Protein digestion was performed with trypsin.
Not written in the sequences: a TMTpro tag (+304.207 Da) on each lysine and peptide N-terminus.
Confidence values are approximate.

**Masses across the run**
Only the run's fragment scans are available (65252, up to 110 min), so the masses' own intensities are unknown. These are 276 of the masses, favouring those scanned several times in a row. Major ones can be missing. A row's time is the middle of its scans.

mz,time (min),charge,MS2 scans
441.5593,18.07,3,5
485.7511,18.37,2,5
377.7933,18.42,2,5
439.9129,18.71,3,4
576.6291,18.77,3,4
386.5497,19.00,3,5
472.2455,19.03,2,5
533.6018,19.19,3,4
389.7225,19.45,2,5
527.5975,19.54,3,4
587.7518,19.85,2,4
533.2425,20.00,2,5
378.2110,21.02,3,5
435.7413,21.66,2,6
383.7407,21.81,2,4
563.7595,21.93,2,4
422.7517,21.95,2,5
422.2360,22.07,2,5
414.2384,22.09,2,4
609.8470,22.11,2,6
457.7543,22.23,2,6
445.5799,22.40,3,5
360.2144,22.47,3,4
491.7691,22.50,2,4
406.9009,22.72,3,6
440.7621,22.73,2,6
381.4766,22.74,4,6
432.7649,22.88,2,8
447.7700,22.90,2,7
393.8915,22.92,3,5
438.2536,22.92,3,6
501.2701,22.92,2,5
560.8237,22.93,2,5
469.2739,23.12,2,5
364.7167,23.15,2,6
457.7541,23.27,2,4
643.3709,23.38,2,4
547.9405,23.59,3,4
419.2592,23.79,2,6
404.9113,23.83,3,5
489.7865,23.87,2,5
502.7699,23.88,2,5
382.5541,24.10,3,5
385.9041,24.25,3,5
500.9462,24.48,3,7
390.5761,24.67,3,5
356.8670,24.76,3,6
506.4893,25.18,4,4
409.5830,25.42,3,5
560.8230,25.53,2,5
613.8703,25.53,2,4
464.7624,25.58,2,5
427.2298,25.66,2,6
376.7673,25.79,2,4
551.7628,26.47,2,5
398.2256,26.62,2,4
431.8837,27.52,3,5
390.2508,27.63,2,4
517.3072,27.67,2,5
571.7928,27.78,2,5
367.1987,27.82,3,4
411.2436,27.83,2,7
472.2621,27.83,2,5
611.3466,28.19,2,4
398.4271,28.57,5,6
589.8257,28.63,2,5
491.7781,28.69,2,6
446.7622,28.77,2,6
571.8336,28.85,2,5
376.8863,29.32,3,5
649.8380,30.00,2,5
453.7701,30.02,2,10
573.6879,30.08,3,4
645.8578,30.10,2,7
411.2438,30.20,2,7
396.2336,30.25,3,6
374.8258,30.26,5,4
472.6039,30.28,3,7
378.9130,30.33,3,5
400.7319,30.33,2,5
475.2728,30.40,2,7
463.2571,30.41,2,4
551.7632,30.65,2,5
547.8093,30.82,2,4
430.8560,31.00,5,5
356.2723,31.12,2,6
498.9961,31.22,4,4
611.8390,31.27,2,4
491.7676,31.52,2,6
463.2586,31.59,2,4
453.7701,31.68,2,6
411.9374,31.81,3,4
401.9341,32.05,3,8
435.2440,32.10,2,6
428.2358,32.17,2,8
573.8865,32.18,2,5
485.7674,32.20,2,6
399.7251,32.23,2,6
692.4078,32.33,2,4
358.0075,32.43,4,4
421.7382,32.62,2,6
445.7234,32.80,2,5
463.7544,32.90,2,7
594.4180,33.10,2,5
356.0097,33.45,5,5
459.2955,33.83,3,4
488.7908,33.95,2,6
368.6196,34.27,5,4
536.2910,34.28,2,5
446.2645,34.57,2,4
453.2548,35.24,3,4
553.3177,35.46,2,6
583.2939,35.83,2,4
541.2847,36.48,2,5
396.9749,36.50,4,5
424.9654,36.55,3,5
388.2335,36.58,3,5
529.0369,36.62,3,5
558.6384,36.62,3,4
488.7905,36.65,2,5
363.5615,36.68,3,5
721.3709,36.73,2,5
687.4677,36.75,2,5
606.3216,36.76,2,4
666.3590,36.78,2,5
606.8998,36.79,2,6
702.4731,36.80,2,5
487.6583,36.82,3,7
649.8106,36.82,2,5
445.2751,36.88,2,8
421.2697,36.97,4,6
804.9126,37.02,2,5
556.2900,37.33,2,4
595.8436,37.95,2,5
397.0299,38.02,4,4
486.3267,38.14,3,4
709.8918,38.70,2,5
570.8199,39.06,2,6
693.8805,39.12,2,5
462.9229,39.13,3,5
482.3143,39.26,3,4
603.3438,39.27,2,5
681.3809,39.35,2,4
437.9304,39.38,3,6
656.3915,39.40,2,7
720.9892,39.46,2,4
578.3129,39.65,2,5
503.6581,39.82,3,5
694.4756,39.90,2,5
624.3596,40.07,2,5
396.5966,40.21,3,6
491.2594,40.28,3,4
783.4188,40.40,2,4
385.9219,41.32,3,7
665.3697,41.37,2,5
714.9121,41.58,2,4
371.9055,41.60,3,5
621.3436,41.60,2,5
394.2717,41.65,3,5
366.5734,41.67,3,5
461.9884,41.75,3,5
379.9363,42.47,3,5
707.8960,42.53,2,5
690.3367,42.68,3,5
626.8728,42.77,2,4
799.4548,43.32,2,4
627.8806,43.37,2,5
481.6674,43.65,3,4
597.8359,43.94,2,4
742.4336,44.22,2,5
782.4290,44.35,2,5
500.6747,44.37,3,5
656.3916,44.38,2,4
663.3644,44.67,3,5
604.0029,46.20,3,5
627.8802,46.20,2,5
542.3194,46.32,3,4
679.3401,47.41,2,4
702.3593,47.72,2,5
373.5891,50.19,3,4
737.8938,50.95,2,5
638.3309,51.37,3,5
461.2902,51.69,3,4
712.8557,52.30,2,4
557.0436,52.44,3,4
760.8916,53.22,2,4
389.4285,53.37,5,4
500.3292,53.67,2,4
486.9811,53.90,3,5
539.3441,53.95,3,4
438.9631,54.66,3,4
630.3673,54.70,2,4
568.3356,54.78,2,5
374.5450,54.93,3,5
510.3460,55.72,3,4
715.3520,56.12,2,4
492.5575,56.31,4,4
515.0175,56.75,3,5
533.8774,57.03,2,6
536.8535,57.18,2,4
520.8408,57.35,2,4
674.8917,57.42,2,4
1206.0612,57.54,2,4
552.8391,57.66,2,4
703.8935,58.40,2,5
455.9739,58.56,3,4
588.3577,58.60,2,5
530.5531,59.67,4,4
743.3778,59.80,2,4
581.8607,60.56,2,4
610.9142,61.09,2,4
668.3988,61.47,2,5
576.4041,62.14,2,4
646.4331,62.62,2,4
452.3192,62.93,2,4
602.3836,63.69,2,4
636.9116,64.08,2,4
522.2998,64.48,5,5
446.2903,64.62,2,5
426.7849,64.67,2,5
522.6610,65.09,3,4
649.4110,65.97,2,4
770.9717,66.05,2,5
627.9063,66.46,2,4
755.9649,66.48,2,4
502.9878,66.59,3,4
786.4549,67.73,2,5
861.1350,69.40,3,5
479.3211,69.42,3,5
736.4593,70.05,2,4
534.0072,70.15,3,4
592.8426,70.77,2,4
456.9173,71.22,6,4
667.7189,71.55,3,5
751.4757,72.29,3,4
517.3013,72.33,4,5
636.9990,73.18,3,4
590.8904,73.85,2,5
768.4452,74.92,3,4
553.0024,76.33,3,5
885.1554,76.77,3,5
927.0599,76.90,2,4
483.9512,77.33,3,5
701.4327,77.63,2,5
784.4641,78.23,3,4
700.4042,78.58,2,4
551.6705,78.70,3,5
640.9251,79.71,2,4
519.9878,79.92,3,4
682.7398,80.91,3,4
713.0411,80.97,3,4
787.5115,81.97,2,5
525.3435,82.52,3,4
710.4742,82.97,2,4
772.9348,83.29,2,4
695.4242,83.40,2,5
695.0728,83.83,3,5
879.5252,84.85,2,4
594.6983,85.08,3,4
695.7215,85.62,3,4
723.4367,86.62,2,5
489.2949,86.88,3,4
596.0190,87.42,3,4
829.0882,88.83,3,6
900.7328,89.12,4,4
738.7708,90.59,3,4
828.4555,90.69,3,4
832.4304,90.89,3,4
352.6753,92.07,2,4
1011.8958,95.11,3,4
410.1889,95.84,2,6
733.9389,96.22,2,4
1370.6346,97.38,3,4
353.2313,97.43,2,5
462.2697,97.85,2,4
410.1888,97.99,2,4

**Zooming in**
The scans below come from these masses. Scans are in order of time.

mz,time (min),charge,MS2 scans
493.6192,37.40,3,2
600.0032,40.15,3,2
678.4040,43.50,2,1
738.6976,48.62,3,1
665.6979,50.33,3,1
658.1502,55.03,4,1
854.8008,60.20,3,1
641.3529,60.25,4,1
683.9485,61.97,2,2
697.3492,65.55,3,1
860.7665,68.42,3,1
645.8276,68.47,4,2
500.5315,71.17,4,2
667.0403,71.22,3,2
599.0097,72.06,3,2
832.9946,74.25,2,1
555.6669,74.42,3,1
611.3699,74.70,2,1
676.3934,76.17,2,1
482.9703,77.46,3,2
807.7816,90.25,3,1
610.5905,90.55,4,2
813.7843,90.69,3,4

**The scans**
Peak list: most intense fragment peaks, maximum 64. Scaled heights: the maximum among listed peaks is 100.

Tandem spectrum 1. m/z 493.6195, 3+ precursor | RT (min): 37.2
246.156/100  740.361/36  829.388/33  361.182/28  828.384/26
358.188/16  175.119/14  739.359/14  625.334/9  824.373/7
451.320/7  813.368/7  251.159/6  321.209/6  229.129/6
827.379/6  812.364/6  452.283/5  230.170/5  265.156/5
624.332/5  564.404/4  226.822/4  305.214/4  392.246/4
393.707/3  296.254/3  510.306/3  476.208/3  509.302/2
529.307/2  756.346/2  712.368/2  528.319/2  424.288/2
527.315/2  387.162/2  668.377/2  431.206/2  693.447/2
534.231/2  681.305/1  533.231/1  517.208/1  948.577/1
Peptide candidates:
#1 SHADAELK (0.90)
Assignments: 265.156 is b2(2+), 305.214 is whole tag, 358.188 is b4(2+), 392.246 is b1, 393.707 is b5(2+), 451.320 is y1, 529.307 is b2, 564.404 is y2, 693.447 is y3

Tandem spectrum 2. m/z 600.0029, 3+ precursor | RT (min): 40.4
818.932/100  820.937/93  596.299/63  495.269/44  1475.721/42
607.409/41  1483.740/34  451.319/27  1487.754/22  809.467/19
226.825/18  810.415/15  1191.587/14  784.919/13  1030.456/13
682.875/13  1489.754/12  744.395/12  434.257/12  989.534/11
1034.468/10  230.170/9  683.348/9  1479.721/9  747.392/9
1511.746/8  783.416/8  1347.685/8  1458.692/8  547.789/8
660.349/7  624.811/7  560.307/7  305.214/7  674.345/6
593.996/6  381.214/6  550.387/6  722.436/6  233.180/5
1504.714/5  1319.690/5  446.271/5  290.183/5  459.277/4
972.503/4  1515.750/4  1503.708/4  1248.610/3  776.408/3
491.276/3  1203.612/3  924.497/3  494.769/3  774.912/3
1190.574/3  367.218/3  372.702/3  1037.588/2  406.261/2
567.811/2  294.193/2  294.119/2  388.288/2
Peptide candidates:
#1 EGNRLDSDGVK (0.99)
Assignments: 305.214 is whole tag, 372.702 is b4-NH3(2+), 381.214 is b4(2+), 406.261 is a1, 434.257 is b1, 451.319 is y1, 491.276 is b2, 495.269 is b6(2+), 550.387 is y2, 593.996 is precursor-H2O(3+), 596.299 is b8(2+), 607.409 is y3, 624.811 is b9(2+), 674.345 is b10(2+), 682.875 is y10(2+), 722.436 is y4, 744.395 is b4-NH3, 809.467 is y5, 924.497 is y6, 972.503 is b6-NH3, 989.534 is b6, 1037.588 is y7, 1191.587 is b8, 1248.610 is b9, 1319.690 is a10, 1347.685 is b10

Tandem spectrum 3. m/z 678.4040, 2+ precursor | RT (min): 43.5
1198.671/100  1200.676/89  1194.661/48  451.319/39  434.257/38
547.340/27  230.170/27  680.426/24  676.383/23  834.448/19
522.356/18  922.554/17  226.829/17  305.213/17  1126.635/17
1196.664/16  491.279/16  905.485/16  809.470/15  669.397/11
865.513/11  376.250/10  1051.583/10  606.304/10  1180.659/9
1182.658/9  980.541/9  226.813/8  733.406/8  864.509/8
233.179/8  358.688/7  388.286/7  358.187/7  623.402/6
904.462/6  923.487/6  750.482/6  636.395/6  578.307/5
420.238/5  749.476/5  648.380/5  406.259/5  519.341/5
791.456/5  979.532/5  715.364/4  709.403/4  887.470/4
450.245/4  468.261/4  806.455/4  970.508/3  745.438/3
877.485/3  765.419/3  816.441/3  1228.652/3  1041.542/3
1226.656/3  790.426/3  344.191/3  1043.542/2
Peptide candidates:
#1 EIEGTAK (0.95)
Assignments: 305.213 is whole tag, 406.259 is a1, 434.257 is b1, 451.319 is y1, 519.341 is a2, 522.356 is y2, 547.340 is b2, 623.402 is y3, 669.397 is precursor-H2O(2+), 676.383 is b3, 680.426 is y4, 733.406 is b4, 791.456 is y5-H2O, 806.455 is a5, 809.470 is y5, 816.441 is b5-H2O, 834.448 is b5, 887.470 is b6-H2O, 905.485 is b6, 922.554 is y6

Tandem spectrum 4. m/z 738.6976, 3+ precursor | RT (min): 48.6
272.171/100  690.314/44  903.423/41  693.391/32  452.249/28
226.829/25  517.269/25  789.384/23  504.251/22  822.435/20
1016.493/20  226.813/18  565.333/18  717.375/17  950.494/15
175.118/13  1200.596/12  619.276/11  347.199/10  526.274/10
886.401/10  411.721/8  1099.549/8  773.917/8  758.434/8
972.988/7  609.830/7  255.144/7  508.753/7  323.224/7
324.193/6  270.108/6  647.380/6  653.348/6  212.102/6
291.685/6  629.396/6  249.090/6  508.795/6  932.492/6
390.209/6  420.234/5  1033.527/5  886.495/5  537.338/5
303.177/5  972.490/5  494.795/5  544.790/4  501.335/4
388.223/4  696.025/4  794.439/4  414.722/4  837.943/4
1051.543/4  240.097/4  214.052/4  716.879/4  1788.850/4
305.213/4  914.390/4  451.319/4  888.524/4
Peptide candidates:
#1 M[+15.9949]IQEQTM[+15.9949]LNVADNSGAR (0.99)
Assignments: 175.118 is y1, 249.090 is TM[+15.9949] internal, 303.177 is y3, 305.213 is whole tag, 390.209 is y4, 452.249 is b1, 501.335 is b2-CH4SO, 504.251 is y5, 508.753 is y10(2+), 537.338 is a2, 565.333 is b2, 619.276 is y6, 629.396 is b3-CH4SO, 690.314 is y7, 693.391 is b3, 758.434 is b4-CH4SO, 789.384 is y8, 794.439 is a4, 822.435 is b4, 886.401 is y9-NH3, 886.495 is b5-CH4SO, 903.423 is y9, 950.494 is b5, 1033.527 is b6-H2O, 1051.543 is b6, 1099.549 is y11-CH4SO, 1200.596 is y12-CH4SO

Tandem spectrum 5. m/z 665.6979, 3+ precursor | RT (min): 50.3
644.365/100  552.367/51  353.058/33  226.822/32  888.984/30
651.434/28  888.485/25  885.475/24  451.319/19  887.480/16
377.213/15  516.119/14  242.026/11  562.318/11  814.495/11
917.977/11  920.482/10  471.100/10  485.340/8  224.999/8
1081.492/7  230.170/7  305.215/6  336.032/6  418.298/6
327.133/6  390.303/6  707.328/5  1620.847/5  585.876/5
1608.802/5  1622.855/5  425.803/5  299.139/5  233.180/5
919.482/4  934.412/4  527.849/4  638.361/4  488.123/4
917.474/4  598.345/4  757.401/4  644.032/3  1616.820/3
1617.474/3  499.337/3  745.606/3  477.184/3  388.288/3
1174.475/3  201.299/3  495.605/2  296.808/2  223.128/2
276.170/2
Peptide candidates:
#1 IKFGM[+15.9949]SSQDTTR (0.90)
Assignments: 305.215 is whole tag, 377.213 is y3, 390.303 is a1, 418.298 is b1, 425.803 is b2(2+), 499.337 is b3(2+), 527.849 is b4(2+), 644.365 is precursor-CH4SO(3+), 707.328 is y6, 1081.492 is y10-CH4SO

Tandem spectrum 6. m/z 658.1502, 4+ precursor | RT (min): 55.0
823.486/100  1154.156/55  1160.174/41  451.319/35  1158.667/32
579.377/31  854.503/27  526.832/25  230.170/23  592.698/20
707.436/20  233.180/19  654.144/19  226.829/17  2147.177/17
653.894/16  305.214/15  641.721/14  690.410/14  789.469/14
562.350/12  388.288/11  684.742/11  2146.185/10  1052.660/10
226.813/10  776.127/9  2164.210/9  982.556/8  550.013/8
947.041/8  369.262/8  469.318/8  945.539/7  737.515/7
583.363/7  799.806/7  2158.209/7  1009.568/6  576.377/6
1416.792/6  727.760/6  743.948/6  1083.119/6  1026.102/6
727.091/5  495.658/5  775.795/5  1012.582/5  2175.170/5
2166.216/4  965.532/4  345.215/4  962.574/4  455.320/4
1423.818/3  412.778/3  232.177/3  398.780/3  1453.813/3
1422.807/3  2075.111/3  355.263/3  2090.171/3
Peptide candidates:
#1 KSIDKYQFQQK (0.99)
Assignments: 305.214 is whole tag, 369.262 is b1(2+), 412.778 is b2(2+), 451.319 is y1, 469.318 is b3(2+), 495.658 is b5(3+), 526.832 is b4(2+), 550.013 is b6(3+), 562.350 is y2-NH3, 579.377 is y2, 592.698 is b7(3+), 641.721 is b8(3+), 653.894 is precursor-NH3(4+), 654.144 is precursor-NH3(4+)+i, 690.410 is y3-NH3, 707.436 is y3, 727.091 is b10(3+), 737.515 is b1, 789.469 is y7(2+), 854.503 is y4, 947.041 is y10(2+), 965.532 is y5-NH3, 982.556 is y5, 1026.102 is b9(2+), 1052.660 is b4

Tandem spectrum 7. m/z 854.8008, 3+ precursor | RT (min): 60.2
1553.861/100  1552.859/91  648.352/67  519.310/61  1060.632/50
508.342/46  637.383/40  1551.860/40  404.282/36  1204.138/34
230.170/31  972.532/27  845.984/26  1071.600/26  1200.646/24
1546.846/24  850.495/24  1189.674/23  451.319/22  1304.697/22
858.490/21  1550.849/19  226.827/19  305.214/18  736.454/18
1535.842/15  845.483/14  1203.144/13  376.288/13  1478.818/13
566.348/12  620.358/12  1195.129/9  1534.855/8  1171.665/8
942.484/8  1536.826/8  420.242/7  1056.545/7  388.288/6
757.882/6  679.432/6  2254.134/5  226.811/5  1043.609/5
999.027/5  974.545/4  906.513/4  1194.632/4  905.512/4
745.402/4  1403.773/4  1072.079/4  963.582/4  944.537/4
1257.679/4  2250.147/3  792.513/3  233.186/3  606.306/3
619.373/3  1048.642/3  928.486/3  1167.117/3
Peptide candidates:
#1 DGEMEESKQQLIDK (0.90)
Assignments: 305.214 is whole tag, 420.242 is b1, 451.319 is y1, 566.348 is y2, 606.306 is b3, 679.432 is y3, 757.882 is b8(2+), 792.513 is y4, 942.484 is b11(2+), 999.027 is b12(2+), 1048.642 is y6, 1056.545 is b13(2+), 1072.079 is y13(2+)
Likely co-fragmented peptide: VDEPLNVEGK (2+, m/z 854.49): 508.342 is y2, 519.310 is b2, 637.383 is y3, 648.352 is b3, 736.454 is y4, 745.402 is b4, 850.495 is y5, 858.490 is b5, 963.582 is y6, 972.532 is b6, 1060.632 is y7, 1071.600 is b7, 1189.674 is y8, 1200.646 is b8, 1304.697 is y9

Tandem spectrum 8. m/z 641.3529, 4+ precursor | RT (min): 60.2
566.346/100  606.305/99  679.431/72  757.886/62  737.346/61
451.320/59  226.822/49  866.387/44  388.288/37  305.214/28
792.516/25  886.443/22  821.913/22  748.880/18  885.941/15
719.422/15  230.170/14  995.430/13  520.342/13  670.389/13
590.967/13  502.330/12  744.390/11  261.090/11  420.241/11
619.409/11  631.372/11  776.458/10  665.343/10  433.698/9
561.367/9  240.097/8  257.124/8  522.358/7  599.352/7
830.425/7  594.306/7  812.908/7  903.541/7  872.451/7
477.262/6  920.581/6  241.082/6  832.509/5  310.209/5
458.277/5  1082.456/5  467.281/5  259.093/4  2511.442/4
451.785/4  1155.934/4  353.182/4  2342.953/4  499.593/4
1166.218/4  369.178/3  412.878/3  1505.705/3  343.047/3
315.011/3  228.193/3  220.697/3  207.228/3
The same neutral mass as scan 7, at another charge and at about the same time. Shared peaks include that scan's b1, b3, b8(2+), y1, y2, y3 and y4.
Peptide candidates:
#1 DGEMEESKQQLIDK (0.99)
Assignments: 241.082 is EE-H2O internal, 257.124 is QQ internal, 259.093 is EE internal, 261.090 is EM internal, 305.214 is whole tag, 420.241 is b1, 451.320 is y1, 451.785 is y5-H2O(2+), 477.262 is b2, 502.330 is SK-H2O internal, 520.342 is SK internal, 561.367 is KQ internal, 566.346 is y2, 606.305 is b3, 679.431 is y3, 737.346 is b4, 748.880 is b8-H2O(2+), 757.886 is b8(2+), 776.458 is SKQQ internal, 792.516 is y4, 812.908 is b9-H2O(2+), 821.913 is b9(2+), 866.387 is b5, 885.941 is b10(2+), 886.443 is b10(2+)+i, 903.541 is y5-NH3, 920.581 is y5, 995.430 is b6, 1082.456 is b7

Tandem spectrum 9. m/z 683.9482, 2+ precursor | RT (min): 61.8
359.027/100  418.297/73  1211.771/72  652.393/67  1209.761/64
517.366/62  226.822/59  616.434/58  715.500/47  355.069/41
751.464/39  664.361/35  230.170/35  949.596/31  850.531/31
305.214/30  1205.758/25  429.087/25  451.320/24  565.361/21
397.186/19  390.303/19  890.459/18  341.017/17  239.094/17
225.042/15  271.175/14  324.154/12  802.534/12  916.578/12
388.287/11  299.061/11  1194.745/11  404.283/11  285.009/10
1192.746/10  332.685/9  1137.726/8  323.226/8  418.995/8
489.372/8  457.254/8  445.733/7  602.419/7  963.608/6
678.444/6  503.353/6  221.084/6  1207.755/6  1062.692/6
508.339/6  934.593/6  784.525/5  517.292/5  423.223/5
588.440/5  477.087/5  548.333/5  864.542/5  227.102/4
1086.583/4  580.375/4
Peptide candidates:
#1 LVVVSNK (0.99)
Assignments: 305.214 is whole tag, 390.303 is a1, 418.297 is b1, 451.320 is y1, 489.372 is a2, 517.366 is b2, 548.333 is y2-NH3, 565.361 is y2, 588.440 is a3, 616.434 is b3, 652.393 is y3, 715.500 is b4, 751.464 is y4, 784.525 is b5-H2O, 802.534 is b5, 850.531 is y5, 916.578 is b6, 949.596 is y6

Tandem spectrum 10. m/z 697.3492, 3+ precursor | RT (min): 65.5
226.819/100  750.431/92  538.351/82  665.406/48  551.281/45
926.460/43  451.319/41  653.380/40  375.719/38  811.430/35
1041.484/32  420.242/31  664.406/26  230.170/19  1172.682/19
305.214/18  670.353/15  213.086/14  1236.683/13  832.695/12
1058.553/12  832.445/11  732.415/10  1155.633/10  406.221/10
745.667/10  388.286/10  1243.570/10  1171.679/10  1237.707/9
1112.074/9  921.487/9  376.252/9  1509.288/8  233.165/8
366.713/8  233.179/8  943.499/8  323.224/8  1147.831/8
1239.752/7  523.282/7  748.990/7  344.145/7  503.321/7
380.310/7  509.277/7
Peptide candidates:
#1 DMFLDDQGNPDSK (0.99)
Assignments: 213.086 is PD internal, 305.214 is whole tag, 344.145 is LDD internal, 366.713 is y4-H2O(2+), 375.719 is y4(2+), 420.242 is b1, 451.319 is y1, 523.282 is a2, 538.351 is y2, 551.281 is b2, 653.380 is y3, 670.353 is a3, 732.415 is y4-H2O, 750.431 is y4, 811.430 is b4, 921.487 is y6, 926.460 is b5, 1041.484 is b6

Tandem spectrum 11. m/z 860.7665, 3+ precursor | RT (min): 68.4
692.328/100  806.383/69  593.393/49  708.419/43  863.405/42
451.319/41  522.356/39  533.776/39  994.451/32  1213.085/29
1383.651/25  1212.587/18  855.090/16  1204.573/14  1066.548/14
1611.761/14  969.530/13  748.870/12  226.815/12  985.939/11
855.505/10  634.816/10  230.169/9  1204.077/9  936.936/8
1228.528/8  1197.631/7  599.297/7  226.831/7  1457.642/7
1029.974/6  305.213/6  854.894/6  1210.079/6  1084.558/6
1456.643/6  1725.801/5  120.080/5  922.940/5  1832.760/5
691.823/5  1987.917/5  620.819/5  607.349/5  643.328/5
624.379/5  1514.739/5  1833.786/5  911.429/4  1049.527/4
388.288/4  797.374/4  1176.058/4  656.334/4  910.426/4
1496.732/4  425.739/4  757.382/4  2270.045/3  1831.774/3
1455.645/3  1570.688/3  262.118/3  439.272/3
Peptide candidates:
#1 YRPETDMADLDNFDAAK (0.99)
Assignments: 120.080 is Imm-F, 262.118 is NF internal, 305.213 is whole tag, 425.739 is b4(2+), 451.319 is y1, 522.356 is y2, 533.776 is b6(2+), 593.393 is y3, 599.297 is b7(2+), 607.349 is b2-NH3, 624.379 is b2, 634.816 is b8(2+), 692.328 is b9(2+), 708.419 is y4, 748.870 is b10(2+), 797.374 is b11-H2O(2+), 806.383 is b11(2+), 854.894 is b12-NH3(2+), 855.090 is precursor-NH3(3+), 863.405 is b12(2+), 936.936 is b13(2+), 969.530 is y6, 985.939 is b14-NH3(2+), 994.451 is b14(2+), 1029.974 is b15(2+), 1049.527 is b6-NH3, 1066.548 is b6, 1084.558 is y7, 1197.631 is y8, 1383.651 is b9, 1496.732 is b10, 1514.739 is y11, 1611.761 is b11, 1725.801 is b12

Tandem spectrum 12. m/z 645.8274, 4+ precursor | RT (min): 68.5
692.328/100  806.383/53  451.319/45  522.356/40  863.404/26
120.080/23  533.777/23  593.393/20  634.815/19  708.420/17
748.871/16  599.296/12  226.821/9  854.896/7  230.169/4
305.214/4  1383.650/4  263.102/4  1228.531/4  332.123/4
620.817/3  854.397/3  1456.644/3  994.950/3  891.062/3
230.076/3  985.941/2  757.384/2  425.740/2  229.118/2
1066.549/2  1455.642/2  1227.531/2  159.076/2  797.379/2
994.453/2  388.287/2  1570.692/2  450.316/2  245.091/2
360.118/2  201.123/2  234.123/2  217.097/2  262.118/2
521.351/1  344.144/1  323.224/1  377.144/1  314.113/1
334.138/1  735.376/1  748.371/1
The same neutral mass as scan 11, in a different charge state and at about the same time. Recurring here: scan 11's b10(2+), b11(2+), b12(2+), b14(2+), y1, y2, y3 and y4.
Peptide candidates:
#1 YRPETDMADLDNFDAAK (0.99)
Assignments: 120.080 is Imm-F, 201.123 is DL-CO internal, 229.118 is DL internal, 230.076 is DN internal, 234.123 is NF-CO internal, 262.118 is NF internal, 263.102 is FD internal, 305.214 is whole tag, 334.138 is FDA internal, 344.144 is DLD internal, 377.144 is DNF internal, 425.740 is b4(2+), 451.319 is y1, 522.356 is y2, 533.777 is b6(2+), 593.393 is y3, 599.296 is b7(2+), 634.815 is b8(2+), 692.328 is b9(2+), 708.420 is y4, 748.871 is b10(2+), 797.379 is b11-H2O(2+), 806.383 is b11(2+), 854.397 is b12-H2O(2+), 854.896 is b12-NH3(2+), 863.404 is b12(2+), 985.941 is b14-NH3(2+), 994.453 is b14(2+), 994.950 is b14(2+)+i, 1066.549 is b6, 1383.650 is b9

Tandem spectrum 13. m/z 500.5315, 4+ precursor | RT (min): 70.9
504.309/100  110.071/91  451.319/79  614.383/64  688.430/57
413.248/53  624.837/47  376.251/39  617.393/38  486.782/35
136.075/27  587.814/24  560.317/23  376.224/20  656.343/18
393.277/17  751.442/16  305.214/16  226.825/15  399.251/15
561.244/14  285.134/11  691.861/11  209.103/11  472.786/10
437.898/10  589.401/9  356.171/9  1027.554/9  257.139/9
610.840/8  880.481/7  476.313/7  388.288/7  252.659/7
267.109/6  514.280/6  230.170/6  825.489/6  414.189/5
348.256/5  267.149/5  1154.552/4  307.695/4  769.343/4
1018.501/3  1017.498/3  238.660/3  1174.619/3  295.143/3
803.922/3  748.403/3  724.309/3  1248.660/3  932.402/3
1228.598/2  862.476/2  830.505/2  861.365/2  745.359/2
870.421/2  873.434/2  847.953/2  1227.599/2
Peptide candidates:
#1 AQIAHFFEHYK (0.99)
Assignments: 110.071 is Imm-H, 136.075 is Imm-Y, 209.103 is AH internal, 257.139 is HF-CO internal, 267.109 is EH internal, 267.149 is FF-CO internal, 285.134 is HF internal, 295.143 is FF internal, 305.214 is whole tag, 307.695 is y2(2+), 348.256 is a1, 356.171 is AHF internal, 376.224 is y3(2+), 376.251 is b1, 413.248 is b5(2+), 437.898 is y7(3+), 451.319 is y1, 476.313 is a2, 486.782 is b6(2+), 504.309 is b2, 514.280 is y5(2+), 560.317 is b7(2+), 561.244 is HFFE internal, 587.814 is y6(2+), 589.401 is a3, 614.383 is y2, 617.393 is b3, 624.837 is b8(2+), 656.343 is y7(2+), 688.430 is b4, 691.861 is y8(2+), 748.403 is y9(2+), 751.442 is y3, 803.922 is y10-NH3(2+), 825.489 is b5, 862.476 is y4-H2O, 880.481 is y4, 1027.554 is y5, 1174.619 is y6, 1248.660 is b8

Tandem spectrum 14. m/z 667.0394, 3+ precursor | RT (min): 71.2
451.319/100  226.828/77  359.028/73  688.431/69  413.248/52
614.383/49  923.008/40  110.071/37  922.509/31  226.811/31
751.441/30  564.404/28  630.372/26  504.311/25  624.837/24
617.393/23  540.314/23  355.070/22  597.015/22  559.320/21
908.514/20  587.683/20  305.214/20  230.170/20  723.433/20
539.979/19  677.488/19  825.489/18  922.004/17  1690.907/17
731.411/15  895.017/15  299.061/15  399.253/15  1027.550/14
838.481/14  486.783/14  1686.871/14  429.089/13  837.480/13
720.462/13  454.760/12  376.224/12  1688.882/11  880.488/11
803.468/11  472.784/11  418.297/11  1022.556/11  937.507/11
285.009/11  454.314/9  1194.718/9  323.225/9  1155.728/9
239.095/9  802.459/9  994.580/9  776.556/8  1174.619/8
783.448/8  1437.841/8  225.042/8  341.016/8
Same neutral mass as scan 13, at another charge and at about the same time. Recurring here: scan 13's b8(2+), y1, y2, y3, y3(2+), y4, y5 and y6.
Peptide candidates:
#1 AQIAHFFEHYK (0.99)
Assignments: 110.071 is Imm-H, 305.214 is whole tag, 376.224 is y3(2+), 413.248 is b5(2+), 451.319 is y1, 486.783 is b6(2+), 504.311 is b2, 614.383 is y2, 617.393 is b3, 624.837 is b8(2+), 688.431 is b4, 751.441 is y3, 825.489 is b5, 880.488 is y4, 1027.550 is y5, 1174.619 is y6

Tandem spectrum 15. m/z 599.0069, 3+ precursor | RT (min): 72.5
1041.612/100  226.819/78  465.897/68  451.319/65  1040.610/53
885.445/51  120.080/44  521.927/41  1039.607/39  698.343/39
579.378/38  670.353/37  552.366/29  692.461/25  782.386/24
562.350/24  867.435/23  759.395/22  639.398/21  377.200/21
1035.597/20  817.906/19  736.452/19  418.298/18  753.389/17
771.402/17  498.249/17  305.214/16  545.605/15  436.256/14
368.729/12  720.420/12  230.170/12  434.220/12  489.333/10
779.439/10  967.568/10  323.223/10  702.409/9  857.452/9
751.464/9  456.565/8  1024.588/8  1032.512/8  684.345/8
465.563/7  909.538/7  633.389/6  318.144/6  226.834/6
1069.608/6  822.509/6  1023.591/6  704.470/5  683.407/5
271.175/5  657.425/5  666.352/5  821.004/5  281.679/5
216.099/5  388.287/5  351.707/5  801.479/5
Peptide candidates:
#1 MYATNFALQK (0.99)
Assignments: 120.080 is Imm-F, 281.679 is y2-NH3(2+), 305.214 is whole tag, 436.256 is b1, 451.319 is y1, 562.350 is y2-NH3, 579.378 is y2, 670.353 is b3, 692.461 is y3, 753.389 is b4-H2O, 771.402 is b4, 857.452 is a5, 867.435 is b5-H2O, 885.445 is b5, 1032.512 is b6

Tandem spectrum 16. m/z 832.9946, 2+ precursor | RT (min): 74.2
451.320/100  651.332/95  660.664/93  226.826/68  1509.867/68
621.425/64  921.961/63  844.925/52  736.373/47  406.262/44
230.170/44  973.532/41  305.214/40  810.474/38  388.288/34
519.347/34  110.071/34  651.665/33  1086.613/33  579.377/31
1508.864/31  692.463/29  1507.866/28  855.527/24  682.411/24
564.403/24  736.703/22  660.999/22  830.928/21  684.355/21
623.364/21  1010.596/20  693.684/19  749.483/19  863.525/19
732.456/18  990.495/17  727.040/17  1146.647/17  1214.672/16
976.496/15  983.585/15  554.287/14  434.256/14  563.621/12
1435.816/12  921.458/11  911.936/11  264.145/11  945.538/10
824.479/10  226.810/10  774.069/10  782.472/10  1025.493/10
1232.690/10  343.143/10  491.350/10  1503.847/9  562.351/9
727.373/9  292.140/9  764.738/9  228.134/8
Peptide candidates:
#1 TIYQYLQK (0.99)
Assignments: 305.214 is whole tag, 406.262 is b1, 451.320 is y1, 491.350 is a2, 519.347 is b2, 562.351 is y2-NH3, 579.377 is y2, 682.411 is b3, 692.463 is y3, 782.472 is a4, 810.474 is b4, 824.479 is precursor-NH3(2+), 855.527 is y4, 945.538 is a5, 973.532 is b5, 983.585 is y5, 1086.613 is b6, 1146.647 is y6, 1214.672 is b7

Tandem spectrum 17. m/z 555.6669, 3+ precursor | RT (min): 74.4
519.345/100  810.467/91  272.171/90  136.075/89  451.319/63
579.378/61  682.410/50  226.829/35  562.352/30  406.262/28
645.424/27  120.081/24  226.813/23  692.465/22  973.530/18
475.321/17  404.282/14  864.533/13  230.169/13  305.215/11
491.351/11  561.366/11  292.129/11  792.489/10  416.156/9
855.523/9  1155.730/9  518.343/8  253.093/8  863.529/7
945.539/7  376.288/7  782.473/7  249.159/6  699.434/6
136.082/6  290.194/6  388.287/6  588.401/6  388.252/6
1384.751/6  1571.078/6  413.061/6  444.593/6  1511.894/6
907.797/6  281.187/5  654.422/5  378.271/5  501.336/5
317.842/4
Same neutral mass as scan 16, at another charge and at about the same time. Recurring here: scan 16's b2, b3, b4, b5, y1, y2, y3 and y4.
Peptide candidates:
#1 TIYQYLQK (0.99)
Assignments: 136.075 is Imm-Y, 290.194 is y2(2+), 292.129 is YQ internal, 305.215 is whole tag, 378.271 is a1, 406.262 is b1, 451.319 is y1, 491.351 is a2, 501.336 is b2-H2O, 519.345 is b2, 561.366 is y2-H2O, 562.352 is y2-NH3, 579.378 is y2, 682.410 is b3, 692.465 is y3, 782.473 is a4, 810.467 is b4, 855.523 is y4, 945.539 is a5, 973.530 is b5
Likely co-fragmented peptide: VALGFALYHDPR (3+, m/z 554.98): 272.171 is y2, 475.321 is b2, 588.401 is b3, 645.424 is b4, 792.489 is b5, 863.529 is b6

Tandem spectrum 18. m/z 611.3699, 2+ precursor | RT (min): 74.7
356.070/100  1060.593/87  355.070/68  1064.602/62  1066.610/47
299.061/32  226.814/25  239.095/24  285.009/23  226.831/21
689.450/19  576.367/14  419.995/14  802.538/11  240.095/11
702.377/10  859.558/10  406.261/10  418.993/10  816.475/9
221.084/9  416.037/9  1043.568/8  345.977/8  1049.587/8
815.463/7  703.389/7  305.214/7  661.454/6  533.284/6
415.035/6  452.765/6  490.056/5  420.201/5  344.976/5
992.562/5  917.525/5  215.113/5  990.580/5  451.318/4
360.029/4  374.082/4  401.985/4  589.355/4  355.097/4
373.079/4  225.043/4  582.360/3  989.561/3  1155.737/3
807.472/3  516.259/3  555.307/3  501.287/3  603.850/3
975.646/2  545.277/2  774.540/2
Peptide candidates:
#1 TLGILGMGR (0.90)
Assignments: 215.113 is y2-NH3, 305.214 is whole tag, 406.261 is b1, 420.201 is y4, 516.259 is y5-NH3, 533.284 is y5, 576.367 is b3, 661.454 is a4, 689.450 is b4, 703.389 is y7, 774.540 is a5, 802.538 is b5, 816.475 is y8, 859.558 is b6

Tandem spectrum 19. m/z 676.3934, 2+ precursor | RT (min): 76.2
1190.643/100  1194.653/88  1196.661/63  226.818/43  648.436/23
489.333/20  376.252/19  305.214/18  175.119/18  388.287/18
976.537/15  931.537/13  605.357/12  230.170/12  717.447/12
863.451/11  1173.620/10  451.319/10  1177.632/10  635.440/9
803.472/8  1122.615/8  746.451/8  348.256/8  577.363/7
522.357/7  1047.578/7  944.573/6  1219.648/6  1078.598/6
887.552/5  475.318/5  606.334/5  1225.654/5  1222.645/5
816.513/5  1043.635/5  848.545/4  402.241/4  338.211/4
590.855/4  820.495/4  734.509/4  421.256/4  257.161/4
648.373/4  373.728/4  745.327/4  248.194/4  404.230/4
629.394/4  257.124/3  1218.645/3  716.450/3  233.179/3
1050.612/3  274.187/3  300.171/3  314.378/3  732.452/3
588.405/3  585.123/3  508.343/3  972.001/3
Peptide candidates:
#1 ALWAGQFVR (0.99)
Assignments: 175.119 is y1, 257.161 is y2-NH3, 274.187 is y2, 305.214 is whole tag, 348.256 is a1, 376.252 is b1, 404.230 is y3-NH3, 421.256 is y3, 489.333 is b2, 606.334 is y5, 746.451 is b4, 803.472 is b5, 863.451 is y7, 931.537 is b6, 976.537 is y8, 1078.598 is b7
Likely co-fragmented peptide: AVLEVAGVHNVLAK (3+, m/z 676.75): 451.319 is y1, 475.318 is b2, 522.357 is y2, 588.405 is b3, 635.440 is y3, 717.447 is b4, 734.509 is y4, 816.513 is b5, 887.552 is b6, 944.573 is b7, 1043.635 is b8

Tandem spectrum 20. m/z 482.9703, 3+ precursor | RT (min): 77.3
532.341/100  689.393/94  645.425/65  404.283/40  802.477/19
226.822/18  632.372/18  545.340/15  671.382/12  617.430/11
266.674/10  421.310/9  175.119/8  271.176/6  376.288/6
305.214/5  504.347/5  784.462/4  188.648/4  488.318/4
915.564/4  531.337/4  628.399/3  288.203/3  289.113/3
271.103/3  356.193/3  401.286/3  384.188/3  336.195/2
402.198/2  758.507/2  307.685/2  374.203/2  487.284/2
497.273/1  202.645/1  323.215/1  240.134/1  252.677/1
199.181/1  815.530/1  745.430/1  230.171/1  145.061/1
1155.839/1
Peptide candidates:
#1 VQLLGSGSILR (0.99)
Assignments: 145.061 is GS internal, 175.119 is y1, 271.176 is y2-NH3, 288.203 is y2, 289.113 is GSGS internal, 305.214 is whole tag, 307.685 is y6-H2O(2+), 336.195 is y7-H2O(2+), 376.288 is a1, 401.286 is y3, 404.283 is b1, 488.318 is y4, 504.347 is a2, 532.341 is b2, 545.340 is y5, 617.430 is a3, 628.399 is b3-NH3, 632.372 is y6, 645.425 is b3, 671.382 is y7-H2O, 689.393 is y7, 758.507 is b4, 784.462 is y8-H2O, 802.477 is y8, 815.530 is b5, 915.564 is y9

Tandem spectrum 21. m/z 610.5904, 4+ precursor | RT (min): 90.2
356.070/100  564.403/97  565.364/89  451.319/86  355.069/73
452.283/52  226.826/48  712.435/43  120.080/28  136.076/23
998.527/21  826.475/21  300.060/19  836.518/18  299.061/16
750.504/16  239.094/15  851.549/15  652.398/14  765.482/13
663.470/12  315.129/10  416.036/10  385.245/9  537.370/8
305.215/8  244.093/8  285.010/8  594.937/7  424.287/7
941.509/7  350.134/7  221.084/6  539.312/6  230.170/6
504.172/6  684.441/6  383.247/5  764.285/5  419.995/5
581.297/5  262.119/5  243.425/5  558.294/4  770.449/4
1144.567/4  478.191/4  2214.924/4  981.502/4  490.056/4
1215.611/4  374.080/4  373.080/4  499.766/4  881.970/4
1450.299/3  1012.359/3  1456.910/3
Peptide candidates:
#1 FLFNN[+0.9840]GYADQITSVLK (0.90)
Assignments: 120.080 is Imm-F, 136.076 is Imm-Y, 244.093 is DQ internal, 262.119 is FN internal, 305.215 is whole tag, 315.129 is ADQ internal, 350.134 is YAD internal, 424.287 is a1, 451.319 is y1, 452.283 is b1, 478.191 is YADQ internal, 537.370 is a2, 564.403 is y2, 565.364 is b2, 663.470 is y3, 684.441 is a3, 712.435 is b3, 750.504 is y4, 826.475 is b4, 851.549 is y5, 941.509 is b5, 981.502 is b6-NH3, 998.527 is b6, 1144.567 is b7-NH3, 1215.611 is b8-NH3

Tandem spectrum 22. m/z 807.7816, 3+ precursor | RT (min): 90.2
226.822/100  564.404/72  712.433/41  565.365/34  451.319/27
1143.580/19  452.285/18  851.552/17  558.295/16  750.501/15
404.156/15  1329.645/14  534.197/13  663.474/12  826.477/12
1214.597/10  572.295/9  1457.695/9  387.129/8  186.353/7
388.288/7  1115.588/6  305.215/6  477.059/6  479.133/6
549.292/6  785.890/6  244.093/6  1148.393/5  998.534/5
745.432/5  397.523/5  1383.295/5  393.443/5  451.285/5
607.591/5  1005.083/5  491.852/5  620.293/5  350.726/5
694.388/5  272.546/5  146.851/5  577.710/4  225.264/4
Compared with scan 21, the neutral mass is about 18.01 Da lighter. Recurring here: that scan's b2, b3, b4, y1, y2, y3, y4 and y5.
Peptide candidates:
#1 FLFNN[-17.0265]GYADQITSVLK (0.70)
#2 something unlisted (0.30)
Assignments: 244.093 is DQ internal, 305.215 is whole tag, 451.319 is y1, 452.285 is b1, 564.404 is y2, 565.365 is b2, 663.474 is y3, 712.433 is b3, 750.501 is y4, 826.477 is b4, 851.552 is y5, 1115.588 is a7, 1143.580 is b7, 1329.645 is b9, 1457.695 is b10

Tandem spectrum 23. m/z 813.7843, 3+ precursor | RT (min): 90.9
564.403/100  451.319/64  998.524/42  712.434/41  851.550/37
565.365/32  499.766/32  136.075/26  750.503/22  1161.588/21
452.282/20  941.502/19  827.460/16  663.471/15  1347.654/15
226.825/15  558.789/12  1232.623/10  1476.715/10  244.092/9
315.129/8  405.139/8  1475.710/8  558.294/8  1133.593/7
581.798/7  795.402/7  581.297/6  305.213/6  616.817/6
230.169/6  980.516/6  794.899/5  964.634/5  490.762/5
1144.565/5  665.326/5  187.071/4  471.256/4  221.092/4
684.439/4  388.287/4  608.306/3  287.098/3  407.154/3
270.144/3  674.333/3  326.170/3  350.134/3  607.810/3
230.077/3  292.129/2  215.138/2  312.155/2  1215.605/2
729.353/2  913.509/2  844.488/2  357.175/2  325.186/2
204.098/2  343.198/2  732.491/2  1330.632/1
The same neutral mass as scan 21, at another charge. A modification may sit on another residue here, which would move the fragments between the two sites. Recurring here: scan 21's b3, b5, b6, y1, y2, y3, y4 and y5.
Peptide candidates:
#1 FLFN[+0.9840]NGYADQITSVLK (0.90)
#2 FLFNN[+0.9840]GYADQITSVLK (0.05)
Assignments, assuming the first: 136.075 is Imm-Y, 187.071 is AD internal, 215.138 is IT internal, 221.092 is GY internal, 230.077 is N[+0.9840]N internal, 244.092 is DQ internal, 287.098 is N[+0.9840]NG internal, 292.129 is GYA internal, 305.213 is whole tag, 315.129 is ADQ internal, 325.186 is QIT-H2O internal, 343.198 is QIT internal, 350.134 is YAD internal, 357.175 is DQI internal, 407.154 is GYAD internal, 451.319 is y1, 452.282 is b1, 564.403 is y2, 565.365 is b2, 663.471 is y3, 684.439 is a3, 712.434 is b3, 732.491 is y4-H2O, 750.503 is y4, 827.460 is b4, 851.550 is y5, 913.509 is a5, 941.502 is b5, 964.634 is y6, 980.516 is b6-H2O, 998.524 is b6, 1133.593 is a7, 1144.565 is b7-NH3, 1161.588 is b7, 1215.605 is b8-NH3, 1232.623 is b8, 1330.632 is b9-NH3, 1347.654 is b9, 1475.710 is b10, 1476.715 is b10+i

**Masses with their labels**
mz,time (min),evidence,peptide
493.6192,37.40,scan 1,SHADAELK
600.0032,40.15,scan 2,EGNRLDSDGVK
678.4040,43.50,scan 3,EIEGTAK
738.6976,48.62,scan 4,M[+15.9949]IQEQTM[+15.9949]LNVADNSGAR
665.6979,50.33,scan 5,IKFGM[+15.9949]SSQDTTR
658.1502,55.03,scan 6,KSIDKYQFQQK
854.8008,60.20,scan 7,DGEMEESKQQLIDK
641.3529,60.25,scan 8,DGEMEESKQQLIDK
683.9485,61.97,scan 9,LVVVSNK
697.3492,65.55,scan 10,DMFLDDQGNPDSK
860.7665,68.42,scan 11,YRPETDMADLDNFDAAK
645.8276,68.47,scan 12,YRPETDMADLDNFDAAK
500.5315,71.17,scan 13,AQIAHFFEHYK
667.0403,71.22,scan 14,AQIAHFFEHYK
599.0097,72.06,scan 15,MYATNFALQK
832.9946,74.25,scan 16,TIYQYLQK
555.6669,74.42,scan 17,TIYQYLQK
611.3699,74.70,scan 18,TLGILGMGR
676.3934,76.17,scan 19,ALWAGQFVR
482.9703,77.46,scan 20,VQLLGSGSILR
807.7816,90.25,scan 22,FLFNN[-17.0265]GYADQITSVLK (uncertain)
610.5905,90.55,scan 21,FLFNN[+0.9840]GYADQITSVLK
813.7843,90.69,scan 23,FLFN[+0.9840]NGYADQITSVLK (site uncertain)